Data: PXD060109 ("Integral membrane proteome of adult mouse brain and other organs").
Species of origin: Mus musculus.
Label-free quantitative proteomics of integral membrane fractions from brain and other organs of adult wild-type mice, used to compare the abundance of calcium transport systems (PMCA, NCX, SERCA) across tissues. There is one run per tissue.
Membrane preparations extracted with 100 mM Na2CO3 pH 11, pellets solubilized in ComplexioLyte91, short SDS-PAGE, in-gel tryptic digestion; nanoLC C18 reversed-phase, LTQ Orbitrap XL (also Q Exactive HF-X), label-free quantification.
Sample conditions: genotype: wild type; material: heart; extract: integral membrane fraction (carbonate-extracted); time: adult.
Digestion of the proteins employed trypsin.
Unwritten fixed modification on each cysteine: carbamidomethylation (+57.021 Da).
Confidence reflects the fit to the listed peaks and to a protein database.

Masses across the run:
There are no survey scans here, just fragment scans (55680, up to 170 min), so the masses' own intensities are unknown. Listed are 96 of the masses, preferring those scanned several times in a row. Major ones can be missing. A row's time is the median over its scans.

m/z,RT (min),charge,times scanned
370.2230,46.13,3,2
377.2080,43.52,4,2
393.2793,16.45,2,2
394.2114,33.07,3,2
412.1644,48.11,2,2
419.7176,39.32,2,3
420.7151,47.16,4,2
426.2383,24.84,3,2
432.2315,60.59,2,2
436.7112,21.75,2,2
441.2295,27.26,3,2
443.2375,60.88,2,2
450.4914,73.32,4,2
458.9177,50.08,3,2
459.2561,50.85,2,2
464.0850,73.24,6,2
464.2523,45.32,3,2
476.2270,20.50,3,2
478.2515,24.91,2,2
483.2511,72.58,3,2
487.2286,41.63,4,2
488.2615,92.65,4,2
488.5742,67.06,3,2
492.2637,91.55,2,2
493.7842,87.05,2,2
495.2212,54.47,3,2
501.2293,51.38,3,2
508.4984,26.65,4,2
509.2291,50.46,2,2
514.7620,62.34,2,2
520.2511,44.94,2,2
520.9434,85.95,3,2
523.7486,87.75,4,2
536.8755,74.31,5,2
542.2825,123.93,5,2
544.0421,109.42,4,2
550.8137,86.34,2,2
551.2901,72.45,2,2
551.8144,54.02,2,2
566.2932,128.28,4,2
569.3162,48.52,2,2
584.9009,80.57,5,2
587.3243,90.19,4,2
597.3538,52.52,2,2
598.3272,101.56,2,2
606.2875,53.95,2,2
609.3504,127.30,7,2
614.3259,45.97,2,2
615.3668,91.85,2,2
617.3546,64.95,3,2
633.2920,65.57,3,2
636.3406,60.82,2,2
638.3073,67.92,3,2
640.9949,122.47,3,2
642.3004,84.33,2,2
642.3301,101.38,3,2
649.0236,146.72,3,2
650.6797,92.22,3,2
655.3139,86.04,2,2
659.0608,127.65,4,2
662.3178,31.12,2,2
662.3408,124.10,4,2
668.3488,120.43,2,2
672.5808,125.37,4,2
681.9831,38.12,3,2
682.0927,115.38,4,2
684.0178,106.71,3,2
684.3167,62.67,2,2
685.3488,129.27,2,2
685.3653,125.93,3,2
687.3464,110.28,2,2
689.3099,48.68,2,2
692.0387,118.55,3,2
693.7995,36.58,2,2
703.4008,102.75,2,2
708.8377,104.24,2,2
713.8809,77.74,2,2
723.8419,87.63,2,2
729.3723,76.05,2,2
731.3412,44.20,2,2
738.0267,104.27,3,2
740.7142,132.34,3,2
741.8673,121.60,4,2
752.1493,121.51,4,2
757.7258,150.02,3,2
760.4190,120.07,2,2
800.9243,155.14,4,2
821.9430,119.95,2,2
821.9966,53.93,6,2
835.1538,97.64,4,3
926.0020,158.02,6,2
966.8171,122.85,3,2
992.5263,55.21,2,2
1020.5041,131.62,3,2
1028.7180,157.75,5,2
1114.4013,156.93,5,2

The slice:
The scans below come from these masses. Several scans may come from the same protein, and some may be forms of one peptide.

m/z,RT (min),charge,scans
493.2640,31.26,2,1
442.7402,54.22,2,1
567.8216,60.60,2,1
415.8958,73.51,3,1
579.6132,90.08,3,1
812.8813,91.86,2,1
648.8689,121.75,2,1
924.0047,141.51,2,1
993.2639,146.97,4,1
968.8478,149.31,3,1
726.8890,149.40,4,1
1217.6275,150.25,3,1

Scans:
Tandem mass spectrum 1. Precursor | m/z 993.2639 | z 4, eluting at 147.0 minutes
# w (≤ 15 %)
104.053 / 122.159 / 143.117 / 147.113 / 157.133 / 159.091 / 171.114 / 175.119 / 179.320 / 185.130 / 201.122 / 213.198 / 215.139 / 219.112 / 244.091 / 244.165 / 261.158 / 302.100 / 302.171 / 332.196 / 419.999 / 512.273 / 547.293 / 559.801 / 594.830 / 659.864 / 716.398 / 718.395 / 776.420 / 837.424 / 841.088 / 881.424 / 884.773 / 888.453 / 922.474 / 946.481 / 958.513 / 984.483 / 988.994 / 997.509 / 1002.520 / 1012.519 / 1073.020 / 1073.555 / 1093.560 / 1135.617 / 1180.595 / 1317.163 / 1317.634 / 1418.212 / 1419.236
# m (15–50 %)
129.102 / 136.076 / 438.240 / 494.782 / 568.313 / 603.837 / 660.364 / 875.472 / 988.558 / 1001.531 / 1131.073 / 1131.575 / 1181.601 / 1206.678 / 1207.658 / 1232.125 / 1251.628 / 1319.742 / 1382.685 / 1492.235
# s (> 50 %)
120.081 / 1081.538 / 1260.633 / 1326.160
Fragment assignments: 175.119 y1 +R | 659.864 y12++ | 716.398 y13++ +L | 922.474 y16++ +FQH | 1001.531 y18++ +SA | 1081.538 y19++ +C | 1131.073 y20++ +V | 1181.601 y21++ +T | 1232.125 y22++ +T | 1260.633 y23++ +G | 1326.160 y24++ +M | 1382.685 y25++ +L | 1418.212 y26++ +A | 547.293 b5 | 875.472 b9 | 438.240 b9++ | 988.558 b10 +L | 494.782 b10++ | 1135.617 b11 +F | 568.313 b11++ | 1206.678 b12 +A | 603.837 b12++ | 1319.742 b13 +L | 884.773 b25+++ | 776.420 y14-NH3++ | 1073.020 y19-NH3++ | 1251.628 y23-H2O++ | 1317.163 y24-H2O++ | 1317.634 y24-NH3++ | 559.801 b11-NH3++ | 594.830 b12-H2O++ | 988.994 precursor-NH3++++ | 143.117 internal-AV-CO | 157.133 internal-LA-CO | 171.114 internal-AV | 185.130 internal-LA | 201.122 internal-SL | 219.112 internal-FA | 261.158 internal-LF | 302.171 internal-TTV | 332.196 internal-ALF | 104.053 M immonium | 120.081 F immonium | 136.076 Y immonium | 159.091 W immonium | 1131.575 y20++ M+1
Best hit: YRGAVGSLALFALMGTTVCSAFQHLGWIRPGLGYGSR 0.90
Source protein: Glutathione S-transferase 3, mitochondrial (Mgst3, Q9CPU4)

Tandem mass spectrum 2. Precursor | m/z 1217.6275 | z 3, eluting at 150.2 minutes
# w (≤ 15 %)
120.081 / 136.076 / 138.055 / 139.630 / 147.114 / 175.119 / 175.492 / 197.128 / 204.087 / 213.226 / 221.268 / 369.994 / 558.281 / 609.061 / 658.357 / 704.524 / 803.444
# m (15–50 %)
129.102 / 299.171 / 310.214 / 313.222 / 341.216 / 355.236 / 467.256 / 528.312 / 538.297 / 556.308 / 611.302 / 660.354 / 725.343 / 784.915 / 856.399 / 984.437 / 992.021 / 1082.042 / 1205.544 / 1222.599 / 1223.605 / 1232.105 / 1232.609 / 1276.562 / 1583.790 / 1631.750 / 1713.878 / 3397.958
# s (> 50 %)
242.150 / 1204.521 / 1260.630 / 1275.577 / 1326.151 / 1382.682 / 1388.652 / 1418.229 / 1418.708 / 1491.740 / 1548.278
Relative to scan 1, the neutral mass is about 319.17 Da lighter. The peaks in common include that scan's y1, y22++, y23++, y24++, y25++ and y26++. Moved by the same mass: that scan's b9 to 556.308 (b7 here).
Fragment assignments: 175.119 y1 +R | 538.297 y10++ | 784.915 y14++ | 1232.105 y22++ | 1260.630 y23++ +G | 1326.151 y24++ +M | 1382.682 y25++ +L | 1418.229 y26++ +A | 1491.740 y27++ +F | 1548.278 y28++ +L | 1583.790 y29++ +A | 556.308 b7 | 1223.605 y22-NH3++ | 467.256 b6-H2O | 528.312 a7 | 120.081 F immonium | 136.076 Y immonium | 1232.609 y22++ M+1
Best hit: GAVGSLALFALMGTTVCSAFQHLGWIRPGLGYGSR 0.90
Source protein: Glutathione S-transferase 3, mitochondrial (Mgst3, Q9CPU4)

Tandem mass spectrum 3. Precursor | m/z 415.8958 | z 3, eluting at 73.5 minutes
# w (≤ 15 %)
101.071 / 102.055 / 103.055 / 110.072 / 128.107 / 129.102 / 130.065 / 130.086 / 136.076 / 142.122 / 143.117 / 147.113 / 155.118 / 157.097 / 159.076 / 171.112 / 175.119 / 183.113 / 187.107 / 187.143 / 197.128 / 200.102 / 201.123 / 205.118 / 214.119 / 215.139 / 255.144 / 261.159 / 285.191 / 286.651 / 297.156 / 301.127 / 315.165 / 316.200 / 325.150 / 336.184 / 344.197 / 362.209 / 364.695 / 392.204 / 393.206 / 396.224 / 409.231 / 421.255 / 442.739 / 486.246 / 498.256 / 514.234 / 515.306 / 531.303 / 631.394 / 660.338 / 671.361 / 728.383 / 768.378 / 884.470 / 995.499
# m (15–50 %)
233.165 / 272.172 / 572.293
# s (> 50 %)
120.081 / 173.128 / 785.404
Fragment assignments: 175.119 y1 +R | 272.172 y2 +P | 409.231 y3 +H | 205.118 y3++ | 572.293 y4 +Y | 286.651 y4++ | 671.361 y5 +V | 336.184 y5++ | 728.383 y6 +G | 364.695 y6++ | 785.404 y7 +G | 393.206 y7++ | 884.470 y8 +V | 442.739 y8++ | 261.159 b2 +FL | 362.209 b3 +T | 255.144 y2-NH3 | 392.204 y3-NH3 | 768.378 y7-NH3 | 344.197 b3-H2O | 233.165 a2 | 129.102 internal-VG-CO | 157.097 internal-VG | 173.128 internal-TV-CO | 183.113 internal-TV-H2O | 187.143 internal-LT-CO | 197.128 internal-LT-H2O | 201.123 internal-TV | 214.119 internal-VGG | 215.139 internal-LT | 301.127 internal-YH | 315.165 internal-TVGG | 110.072 H immonium | 120.081 F immonium | 136.076 Y immonium
Best hit: FLTVGGVYHPR 0.99
Source protein: Glutathione S-transferase 3, mitochondrial (Mgst3, Q9CPU4)

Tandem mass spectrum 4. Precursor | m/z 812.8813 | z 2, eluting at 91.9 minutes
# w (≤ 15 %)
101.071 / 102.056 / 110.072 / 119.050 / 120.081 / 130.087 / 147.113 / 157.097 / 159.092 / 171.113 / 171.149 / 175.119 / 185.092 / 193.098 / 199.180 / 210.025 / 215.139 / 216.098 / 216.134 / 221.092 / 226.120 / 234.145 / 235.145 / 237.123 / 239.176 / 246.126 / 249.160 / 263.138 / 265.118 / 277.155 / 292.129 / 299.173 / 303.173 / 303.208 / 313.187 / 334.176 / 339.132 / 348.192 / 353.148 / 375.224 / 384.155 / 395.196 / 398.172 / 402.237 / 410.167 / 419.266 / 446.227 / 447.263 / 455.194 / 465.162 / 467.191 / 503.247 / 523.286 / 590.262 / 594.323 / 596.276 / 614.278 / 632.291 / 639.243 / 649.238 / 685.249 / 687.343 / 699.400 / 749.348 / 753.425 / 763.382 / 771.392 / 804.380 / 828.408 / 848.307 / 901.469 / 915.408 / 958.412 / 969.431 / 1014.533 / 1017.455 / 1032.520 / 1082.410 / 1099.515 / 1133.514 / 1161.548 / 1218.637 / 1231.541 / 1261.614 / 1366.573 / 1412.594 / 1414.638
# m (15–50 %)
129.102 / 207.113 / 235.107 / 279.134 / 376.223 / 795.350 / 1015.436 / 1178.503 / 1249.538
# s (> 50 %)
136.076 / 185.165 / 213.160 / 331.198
Fragment assignments: 147.113 y1 +K | 234.145 y2 +S | 331.198 y3 +P | 446.227 y4 +D | 503.247 y5 +G | 632.291 y6 +T(fo) | 795.350 y7 +Y | 958.412 y8 +Y | 1015.436 y9 +G | 1178.503 y10 +Y | 1249.538 y11 +A | 1412.594 y12 +Y | 213.160 b2 +VL | 376.223 b3 +Y | 447.263 b4 +A | 129.102 y1-H2O | 130.087 y1-NH3 | 216.134 y2-H2O | 313.187 y3-H2O | 614.278 y6-H2O | 185.165 a2 | 419.266 a4 | 157.097 internal-PS-CO | 185.092 internal-PS | 193.098 internal-YG-CO | 207.113 internal-YA-CO | 221.092 internal-YG | 235.107 internal-YA | 249.160 internal-LY-CO | 277.155 internal-LY | 292.129 internal-AYG | 348.192 internal-LYA | 384.155 internal-YGY | 398.172 internal-YAY | 455.194 internal-YAYG | 465.162 internal-YT(fo)GD | 136.076 Y immonium
Best hit: VLYAYGYYT(fo)GDPSK 0.90
Source protein: Glutathione S-transferase 3, mitochondrial (Mgst3, Q9CPU4)

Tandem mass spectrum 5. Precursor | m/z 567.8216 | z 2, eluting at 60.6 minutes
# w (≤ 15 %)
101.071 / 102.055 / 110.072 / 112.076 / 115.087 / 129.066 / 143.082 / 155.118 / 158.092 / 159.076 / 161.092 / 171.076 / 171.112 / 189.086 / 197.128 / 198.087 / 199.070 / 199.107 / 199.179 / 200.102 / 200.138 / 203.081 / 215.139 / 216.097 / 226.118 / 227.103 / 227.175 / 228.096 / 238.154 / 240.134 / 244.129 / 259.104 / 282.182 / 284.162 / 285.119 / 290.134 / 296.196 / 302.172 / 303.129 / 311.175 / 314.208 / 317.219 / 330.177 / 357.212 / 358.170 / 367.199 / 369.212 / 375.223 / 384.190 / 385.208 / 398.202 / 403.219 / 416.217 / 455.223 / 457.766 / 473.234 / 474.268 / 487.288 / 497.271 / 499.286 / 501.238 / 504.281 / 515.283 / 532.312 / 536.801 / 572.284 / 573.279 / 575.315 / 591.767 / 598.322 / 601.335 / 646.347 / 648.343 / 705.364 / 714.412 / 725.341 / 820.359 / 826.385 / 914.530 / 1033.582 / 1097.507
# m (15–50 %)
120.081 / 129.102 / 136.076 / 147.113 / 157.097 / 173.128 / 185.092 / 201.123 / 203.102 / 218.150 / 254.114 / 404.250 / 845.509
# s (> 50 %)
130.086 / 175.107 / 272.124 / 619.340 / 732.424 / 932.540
Fragment assignments: 147.113 y1 +K | 845.509 y8 | 932.540 y9 +S | 1033.582 y10 +T | 203.102 b2 +TT | 290.134 b3 +S | 129.102 y1-H2O | 130.086 y1-NH3 | 914.530 y9-H2O | 457.766 y9-H2O++ | 185.092 b2-H2O | 272.124 b3-H2O | 175.107 a2 | 416.217 internal-KTGE | 102.055 E immonium
Best hit: TTSAKTGEIVK 0.90
Source protein: Scavenger receptor class A member 3 (Scara3, Q8C850)

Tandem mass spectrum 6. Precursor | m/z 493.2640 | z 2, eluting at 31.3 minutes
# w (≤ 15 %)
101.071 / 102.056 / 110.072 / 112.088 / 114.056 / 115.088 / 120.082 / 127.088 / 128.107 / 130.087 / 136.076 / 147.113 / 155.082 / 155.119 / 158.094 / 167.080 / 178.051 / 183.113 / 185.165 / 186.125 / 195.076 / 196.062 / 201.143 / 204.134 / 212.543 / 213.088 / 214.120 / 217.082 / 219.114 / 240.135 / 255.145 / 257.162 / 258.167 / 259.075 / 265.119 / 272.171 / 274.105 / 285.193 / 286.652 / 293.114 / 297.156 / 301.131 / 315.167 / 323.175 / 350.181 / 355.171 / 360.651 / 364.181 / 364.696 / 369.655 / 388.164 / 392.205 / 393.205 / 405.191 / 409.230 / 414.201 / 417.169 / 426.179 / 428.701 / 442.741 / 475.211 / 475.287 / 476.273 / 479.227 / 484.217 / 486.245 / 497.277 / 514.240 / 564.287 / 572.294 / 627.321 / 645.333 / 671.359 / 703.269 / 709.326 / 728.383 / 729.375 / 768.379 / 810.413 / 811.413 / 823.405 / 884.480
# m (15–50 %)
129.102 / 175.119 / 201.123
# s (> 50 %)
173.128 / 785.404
Compared with scan 3, this peptide measures about 260.15 Da lighter. Recurring here: that scan's y4++, y5, y6, y6++, y7, y7++, y8 and y8++.
Fragment assignments: 175.119 y1 +R | 272.171 y2 +P | 409.230 y3 +H | 572.294 y4 +Y | 286.652 y4++ | 671.359 y5 +V | 728.383 y6 +G | 364.696 y6++ | 785.404 y7 +G | 393.205 y7++ | 884.480 y8 +V | 442.741 y8++ | 201.123 b2 +TV | 315.167 b4 +GG | 811.413 b8 | 158.094 y1-NH3 | 255.145 y2-NH3 | 392.205 y3-NH3 | 768.379 y7-NH3 | 183.113 b2-H2O | 240.135 b3-H2O | 297.156 b4-H2O | 173.128 a2 | 214.120 internal-VGG | 301.131 internal-YH | 110.072 H immonium | 112.088 R-NH3 immonium | 136.076 Y immonium
Best hit: TVGGVYHPR 0.99
Source protein: Glutathione S-transferase 3, mitochondrial (Mgst3, Q9CPU4)

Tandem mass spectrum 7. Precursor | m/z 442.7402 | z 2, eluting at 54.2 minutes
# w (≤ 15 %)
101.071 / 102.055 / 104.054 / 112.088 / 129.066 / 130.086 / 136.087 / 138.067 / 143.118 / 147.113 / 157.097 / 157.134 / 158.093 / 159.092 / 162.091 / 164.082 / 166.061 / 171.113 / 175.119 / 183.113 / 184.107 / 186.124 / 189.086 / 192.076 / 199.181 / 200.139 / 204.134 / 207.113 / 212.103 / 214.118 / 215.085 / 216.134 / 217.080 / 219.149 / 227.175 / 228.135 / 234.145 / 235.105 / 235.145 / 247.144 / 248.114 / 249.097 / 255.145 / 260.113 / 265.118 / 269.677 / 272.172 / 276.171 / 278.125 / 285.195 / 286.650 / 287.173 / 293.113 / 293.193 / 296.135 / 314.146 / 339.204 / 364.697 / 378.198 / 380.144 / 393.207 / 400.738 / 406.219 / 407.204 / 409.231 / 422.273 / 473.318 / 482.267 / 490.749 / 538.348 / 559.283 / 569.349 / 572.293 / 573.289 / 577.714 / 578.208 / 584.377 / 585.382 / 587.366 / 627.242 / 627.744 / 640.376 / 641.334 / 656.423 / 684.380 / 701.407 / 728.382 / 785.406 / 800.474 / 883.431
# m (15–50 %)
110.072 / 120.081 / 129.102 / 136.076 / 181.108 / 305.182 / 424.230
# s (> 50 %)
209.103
Against scan 6, the neutral mass is about 101.05 Da lighter. The peaks in common include scan 6's y2, y3, y4, y4++, y6, y6++, y7 and y7++. Moved by the same mass: that scan's b4 to 214.118 (b3 here).
Fragment assignments: 175.119 y1 +R | 272.172 y2 +P | 409.231 y3 +H | 572.293 y4 +Y | 286.650 y4++ | 728.382 y6 +GV | 364.697 y6++ | 785.406 y7 +G | 393.207 y7++ | 157.097 b2 +VG | 214.118 b3 +G | 158.093 y1-NH3 | 255.145 y2-NH3 | 129.102 a2 | 186.124 a3 | 110.072 H immonium | 112.088 R-NH3 immonium | 136.076 Y immonium
Best hit: VGGVYHPR 0.90
Source protein: Glutathione S-transferase 3, mitochondrial (Mgst3, Q9CPU4)

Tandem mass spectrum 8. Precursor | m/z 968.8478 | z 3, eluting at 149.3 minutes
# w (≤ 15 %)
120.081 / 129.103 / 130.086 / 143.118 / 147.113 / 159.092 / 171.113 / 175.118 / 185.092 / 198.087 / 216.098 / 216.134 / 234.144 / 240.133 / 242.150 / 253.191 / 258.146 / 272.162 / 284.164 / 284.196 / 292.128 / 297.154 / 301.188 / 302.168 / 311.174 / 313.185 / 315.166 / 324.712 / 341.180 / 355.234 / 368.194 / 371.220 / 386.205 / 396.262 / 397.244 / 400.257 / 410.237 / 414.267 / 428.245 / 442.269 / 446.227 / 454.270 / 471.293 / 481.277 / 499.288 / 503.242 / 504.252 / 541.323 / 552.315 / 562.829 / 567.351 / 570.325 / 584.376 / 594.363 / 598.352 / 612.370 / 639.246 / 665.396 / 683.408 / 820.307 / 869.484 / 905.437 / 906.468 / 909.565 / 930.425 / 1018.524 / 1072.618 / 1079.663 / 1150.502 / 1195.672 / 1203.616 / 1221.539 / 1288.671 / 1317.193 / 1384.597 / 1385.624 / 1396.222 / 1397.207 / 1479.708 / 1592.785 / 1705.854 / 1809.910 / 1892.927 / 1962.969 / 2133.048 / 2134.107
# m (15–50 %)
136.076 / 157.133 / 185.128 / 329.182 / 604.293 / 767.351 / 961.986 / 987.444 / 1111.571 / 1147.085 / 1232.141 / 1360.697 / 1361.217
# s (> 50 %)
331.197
Compared with scan 4, the neutral mass is about 1279.77 Da heavier. The peaks in common include that scan's y1, y2, y3, y4 and y5.
Fragment assignments: 147.113 y1 +K | 234.144 y2 +S | 331.197 y3 +P | 446.227 y4 +D | 503.242 y5 +G | 604.293 y6 +T | 767.351 y7 +Y | 930.425 y8 +Y | 987.444 y9 +G | 1150.502 y10 +Y | 1221.539 y11 +A | 1384.597 y12 +Y | 905.437 y16++ | 961.986 y17++ +I | 1018.524 y18++ +I | 1111.571 y19++ +W | 1147.085 y20++ +A | 1203.616 y21++ +L | 1232.141 y22++ +G | 1288.671 y23++ +L | 1317.193 y24++ +G | 1360.697 y25++ +S | 1396.222 y26++ +A | 185.128 b2 +IA | 272.162 b3 +S | 329.182 b4 +G | 442.269 b5 +L | 499.288 b6 +G | 612.370 b7 +L | 683.408 b8 +A | 869.484 b9 +W | 129.103 y1-H2O | 130.086 y1-NH3 | 216.134 y2-H2O | 313.185 y3-H2O | 311.174 b4-H2O | 481.277 b6-H2O | 594.363 b7-H2O | 665.396 b8-H2O | 157.133 a2 | 301.188 a4 | 471.293 a6 | 584.376 a7 | 143.118 internal-GL-CO | 171.113 internal-GL | 185.092 internal-PS | 198.087 internal-ASG-H2O | 216.098 internal-ASG | 240.133 internal-SGL-H2O | 242.150 internal-GLA | 258.146 internal-SGL | 284.196 internal-LGL | 292.128 internal-AYG | 315.166 internal-SGLG | 355.234 internal-LGLA | 136.076 Y immonium | 159.092 W immonium
Best hit: IASGLGLAWIIGRVLYAYGYYTGDPSK 0.99
Source protein: Glutathione S-transferase 3, mitochondrial (Mgst3, Q9CPU4)

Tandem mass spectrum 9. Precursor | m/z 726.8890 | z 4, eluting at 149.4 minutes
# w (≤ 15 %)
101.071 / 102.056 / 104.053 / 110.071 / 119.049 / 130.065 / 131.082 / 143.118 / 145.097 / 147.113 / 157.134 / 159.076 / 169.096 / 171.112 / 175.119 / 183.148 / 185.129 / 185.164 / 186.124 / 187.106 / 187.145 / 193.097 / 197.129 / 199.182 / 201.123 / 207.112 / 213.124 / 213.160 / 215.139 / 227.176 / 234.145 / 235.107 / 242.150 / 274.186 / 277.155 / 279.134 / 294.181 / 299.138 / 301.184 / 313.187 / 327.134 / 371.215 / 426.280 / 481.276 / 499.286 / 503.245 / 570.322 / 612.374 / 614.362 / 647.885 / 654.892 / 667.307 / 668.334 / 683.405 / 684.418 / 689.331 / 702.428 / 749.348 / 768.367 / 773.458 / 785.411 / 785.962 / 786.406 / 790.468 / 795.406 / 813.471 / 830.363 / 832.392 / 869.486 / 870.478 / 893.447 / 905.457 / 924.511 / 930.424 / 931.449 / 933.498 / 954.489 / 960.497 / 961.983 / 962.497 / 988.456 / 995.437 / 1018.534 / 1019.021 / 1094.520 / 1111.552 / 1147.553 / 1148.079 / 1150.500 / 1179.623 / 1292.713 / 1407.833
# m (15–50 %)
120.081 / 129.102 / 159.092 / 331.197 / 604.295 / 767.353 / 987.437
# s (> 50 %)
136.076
The same neutral mass as scan 8, in a different charge state and at about the same time. Shared peaks include that scan's y7, y8, y9, y10, y16++, y17++, y18++ and y19++.
Fragment assignments: 147.113 y1 +K | 234.145 y2 +S | 331.197 y3 +P | 503.245 y5 +GD | 604.295 y6 +T | 767.353 y7 +Y | 930.424 y8 +Y | 987.437 y9 +G | 1150.500 y10 +Y | 749.348 y13++ +LYA | 905.457 y16++ +GRV | 961.983 y17++ +I | 1018.534 y18++ +I | 1111.552 y19++ +W | 185.129 b2 +IA | 499.286 b6 | 612.374 b7 +L | 683.405 b8 +A | 869.486 b9 +W | 654.892 b13++ | 1407.833 b14 +V | 129.102 y1-H2O | 313.187 y3-H2O | 481.276 b6-H2O | 157.134 a2 | 131.082 internal-AS-CO | 143.118 internal-GL-CO | 159.076 internal-AS | 171.112 internal-GL | 185.164 internal-VL-CO | 199.182 internal-II-CO | 207.112 internal-YA-CO | 213.160 internal-VL | 227.176 internal-II | 235.107 internal-YA | 242.150 internal-GLA | 277.155 internal-LY | 299.138 internal-YY-CO | 327.134 internal-YY | 426.280 internal-IGRV | 136.076 Y immonium | 159.092 W immonium
Best hit: IASGLGLAWIIGRVLYAYGYYTGDPSK 0.99
Source protein: Glutathione S-transferase 3, mitochondrial (Mgst3, Q9CPU4)

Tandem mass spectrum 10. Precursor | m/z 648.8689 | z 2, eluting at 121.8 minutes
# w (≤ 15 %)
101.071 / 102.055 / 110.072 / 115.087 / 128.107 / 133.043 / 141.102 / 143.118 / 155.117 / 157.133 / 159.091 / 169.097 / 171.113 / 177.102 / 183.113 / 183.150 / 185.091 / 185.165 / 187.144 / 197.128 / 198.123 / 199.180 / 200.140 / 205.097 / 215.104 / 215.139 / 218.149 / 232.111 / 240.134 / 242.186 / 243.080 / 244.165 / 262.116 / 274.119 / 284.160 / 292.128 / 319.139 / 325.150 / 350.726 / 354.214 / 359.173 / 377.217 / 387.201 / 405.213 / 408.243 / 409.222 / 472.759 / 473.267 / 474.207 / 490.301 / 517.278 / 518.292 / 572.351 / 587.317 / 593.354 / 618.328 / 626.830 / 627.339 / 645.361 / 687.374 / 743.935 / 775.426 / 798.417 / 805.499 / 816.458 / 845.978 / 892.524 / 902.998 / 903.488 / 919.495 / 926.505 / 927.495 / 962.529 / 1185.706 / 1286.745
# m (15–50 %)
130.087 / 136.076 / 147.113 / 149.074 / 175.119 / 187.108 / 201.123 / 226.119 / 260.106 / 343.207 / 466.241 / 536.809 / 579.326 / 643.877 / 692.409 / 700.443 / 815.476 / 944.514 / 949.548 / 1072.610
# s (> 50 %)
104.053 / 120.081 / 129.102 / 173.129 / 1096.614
Fragment assignments: 175.119 y1 +R | 409.222 y3 +YA | 466.241 y4 +G | 579.326 y5 +I | 692.409 y6 +I | 805.499 y7 +L | 892.524 y8 +S | 949.548 y9 +G | 1096.614 y10 +F | 201.123 b2 +TV | 405.213 b4 +FG | 183.113 b2-H2O | 387.201 b4-H2O | 587.317 b6-H2O | 173.129 a2 | 377.217 a4 | 274.119 internal-FGS-H2O | 292.128 internal-FGS | 120.081 F immonium | 136.076 Y immonium
Best hit: TVFGSLIIGYAR 0.99
Source protein: ATP synthase F(0) complex subunit C1, mitochondrial (Atp5mc1, Q9CR84) (or a close relative)

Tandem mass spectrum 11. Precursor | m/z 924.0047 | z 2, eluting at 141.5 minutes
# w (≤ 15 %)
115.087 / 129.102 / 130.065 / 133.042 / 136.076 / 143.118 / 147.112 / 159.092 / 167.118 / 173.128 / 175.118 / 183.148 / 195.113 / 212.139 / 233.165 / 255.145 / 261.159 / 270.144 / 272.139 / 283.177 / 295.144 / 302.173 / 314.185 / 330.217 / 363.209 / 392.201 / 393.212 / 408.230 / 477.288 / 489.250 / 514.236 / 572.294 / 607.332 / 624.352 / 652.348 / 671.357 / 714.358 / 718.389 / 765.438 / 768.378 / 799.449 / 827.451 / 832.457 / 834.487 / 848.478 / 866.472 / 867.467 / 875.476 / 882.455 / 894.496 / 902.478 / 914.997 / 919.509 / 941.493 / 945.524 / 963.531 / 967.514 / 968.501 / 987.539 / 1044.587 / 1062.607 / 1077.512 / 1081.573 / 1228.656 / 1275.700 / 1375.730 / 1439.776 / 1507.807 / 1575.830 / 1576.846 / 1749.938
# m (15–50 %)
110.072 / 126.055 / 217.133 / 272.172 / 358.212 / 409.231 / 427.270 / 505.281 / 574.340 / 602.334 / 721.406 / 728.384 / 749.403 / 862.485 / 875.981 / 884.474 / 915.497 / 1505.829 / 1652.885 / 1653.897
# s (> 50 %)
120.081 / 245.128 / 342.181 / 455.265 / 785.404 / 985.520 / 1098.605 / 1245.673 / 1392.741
Compared with scan 3, the neutral mass is about 601.33 Da heavier. Recurring here: scan 3's y1, y2, y3, y4, y5, y6, y7 and y8. Moved by the same mass: that scan's b2 to 862.485 (b7 here), b3 to 963.531 (b8 here).
Fragment assignments: 175.118 y1 +R | 272.172 y2 +P | 409.231 y3 +H | 572.294 y4 +Y | 671.357 y5 +V | 728.384 y6 +G | 785.404 y7 +G | 884.474 y8 +V | 985.520 y9 +T | 1098.605 y10 +L | 1245.673 y11 +F | 1392.741 y12 +F | 1505.829 y13 +L | 1652.885 y14 +F | 1749.938 y15 +P | 875.476 y15++ | 195.113 b2 +PP | 342.181 b3 +F | 455.265 b4 +L | 602.334 b5 +F | 749.403 b6 +F | 862.485 b7 +L | 963.531 b8 +T | 1062.607 b9 +V | 1575.830 b14 | 255.145 y2-NH3 | 392.201 y3-NH3 | 768.378 y7-NH3 | 967.514 y9-H2O | 968.501 y9-NH3 | 1081.573 y10-NH3 | 1228.656 y11-NH3 | 866.472 y15-H2O++ | 945.524 b8-H2O | 1044.587 b9-H2O | 167.118 a2 | 314.185 a3 | 427.270 a4 | 574.340 a5 | 721.406 a6 | 834.487 a7 | 914.997 precursor-H2O++ | 915.497 precursor-NH3++ | 217.133 internal-PF-CO | 233.165 internal-FL-CO | 245.128 internal-PF | 261.159 internal-FL | 295.144 internal-FF | 358.212 internal-PFL | 408.230 internal-FLF | 505.281 internal-PFLF | 652.348 internal-PFLFF | 765.438 internal-PFLFFL | 110.072 H immonium | 120.081 F immonium | 136.076 Y immonium | 875.981 y15++ M+1 | 1576.846 b14 M+1 | 1653.897 y14 M+1
Best hit: PPFLFFLTVGGVYHPR 0.99
Source protein: Glutathione S-transferase 3, mitochondrial (Mgst3, Q9CPU4)

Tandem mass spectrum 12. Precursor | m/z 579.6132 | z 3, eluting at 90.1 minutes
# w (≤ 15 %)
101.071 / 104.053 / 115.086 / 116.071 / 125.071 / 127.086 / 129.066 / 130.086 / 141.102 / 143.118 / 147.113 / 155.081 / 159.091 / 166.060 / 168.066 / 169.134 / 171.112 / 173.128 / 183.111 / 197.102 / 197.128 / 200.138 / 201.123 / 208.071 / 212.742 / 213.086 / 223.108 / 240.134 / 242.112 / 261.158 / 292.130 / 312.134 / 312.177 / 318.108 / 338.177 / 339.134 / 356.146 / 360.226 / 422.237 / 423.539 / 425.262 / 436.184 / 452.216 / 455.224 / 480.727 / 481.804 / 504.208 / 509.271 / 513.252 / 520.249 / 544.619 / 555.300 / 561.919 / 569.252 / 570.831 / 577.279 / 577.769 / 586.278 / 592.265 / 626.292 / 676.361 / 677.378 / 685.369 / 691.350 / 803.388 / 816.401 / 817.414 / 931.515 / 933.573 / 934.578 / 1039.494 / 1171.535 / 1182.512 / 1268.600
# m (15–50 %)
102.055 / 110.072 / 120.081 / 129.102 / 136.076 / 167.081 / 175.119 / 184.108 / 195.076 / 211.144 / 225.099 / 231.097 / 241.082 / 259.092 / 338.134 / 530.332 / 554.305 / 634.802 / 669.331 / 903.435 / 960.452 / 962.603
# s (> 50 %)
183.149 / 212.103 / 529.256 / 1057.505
Fragment assignments: 175.119 y1 +R | 312.177 y2 +H | 425.262 y3 +L | 554.305 y4 +E | 669.331 y5 +D | 816.401 y6 +F | 903.435 y7 +S | 452.216 y7++ | 960.452 y8 +G | 480.727 y8++ | 1057.505 y9 +P | 529.256 y9++ | 1171.535 y10 +N | 586.278 y10++ | 1268.600 y11 +P | 634.802 y11++ | 691.350 y12++ +L | 259.092 b2 +EE | 356.146 b3 +P | 1039.494 y9-H2O | 520.249 y9-H2O++ | 577.279 y10-H2O++ | 577.769 y10-NH3++ | 626.292 y11-NH3++ | 241.082 b2-H2O | 338.134 b3-H2O | 102.055 a1 | 231.097 a2 | 127.086 internal-PG-CO | 155.081 internal-PG | 183.149 internal-PL-CO | 184.108 internal-PN-CO | 211.144 internal-PL | 212.103 internal-PN | 242.112 internal-PGS | 292.130 internal-GSF | 422.237 internal-PLPN | 504.208 internal-PGSFD | 110.072 H immonium | 120.081 F immonium
Best hit: EEPLPNPGSFDELHR 0.99
Source protein: Mitochondrial import receptor subunit TOM40B (Tomm40l, Q9CZR3)

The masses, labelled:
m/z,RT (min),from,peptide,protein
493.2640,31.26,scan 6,TVGGVYHPR,Mgst3
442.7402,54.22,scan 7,VGGVYHPR,Mgst3
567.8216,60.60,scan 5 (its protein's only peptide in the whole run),TTSAKTGEIVK,Scara3 (rests on one peptide)
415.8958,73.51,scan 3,FLTVGGVYHPR,Mgst3
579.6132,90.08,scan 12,EEPLPNPGSFDELHR,Tomm40l
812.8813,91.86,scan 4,VLYAYGYYT(fo)GDPSK,Mgst3
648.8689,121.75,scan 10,TVFGSLIIGYAR,Atp5mc1 (or a close relative)
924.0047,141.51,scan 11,PPFLFFLTVGGVYHPR,Mgst3
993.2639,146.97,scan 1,YRGAVGSLALFALMGTTVCSAFQHLGWIRPGLGYGSR,Mgst3
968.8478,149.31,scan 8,IASGLGLAWIIGRVLYAYGYYTGDPSK,Mgst3
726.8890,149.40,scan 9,IASGLGLAWIIGRVLYAYGYYTGDPSK,Mgst3
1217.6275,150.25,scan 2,GAVGSLALFALMGTTVCSAFQHLGWIRPGLGYGSR,Mgst3

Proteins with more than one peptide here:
- Scans 1, 2, 3, 4, 6, 7, 8, 9 and 11: 8 peptides of Glutathione S-transferase 3, mitochondrial (Mgst3, Q9CPU4). These scans cover residues 69-111 and 113-149 of its 153 residues.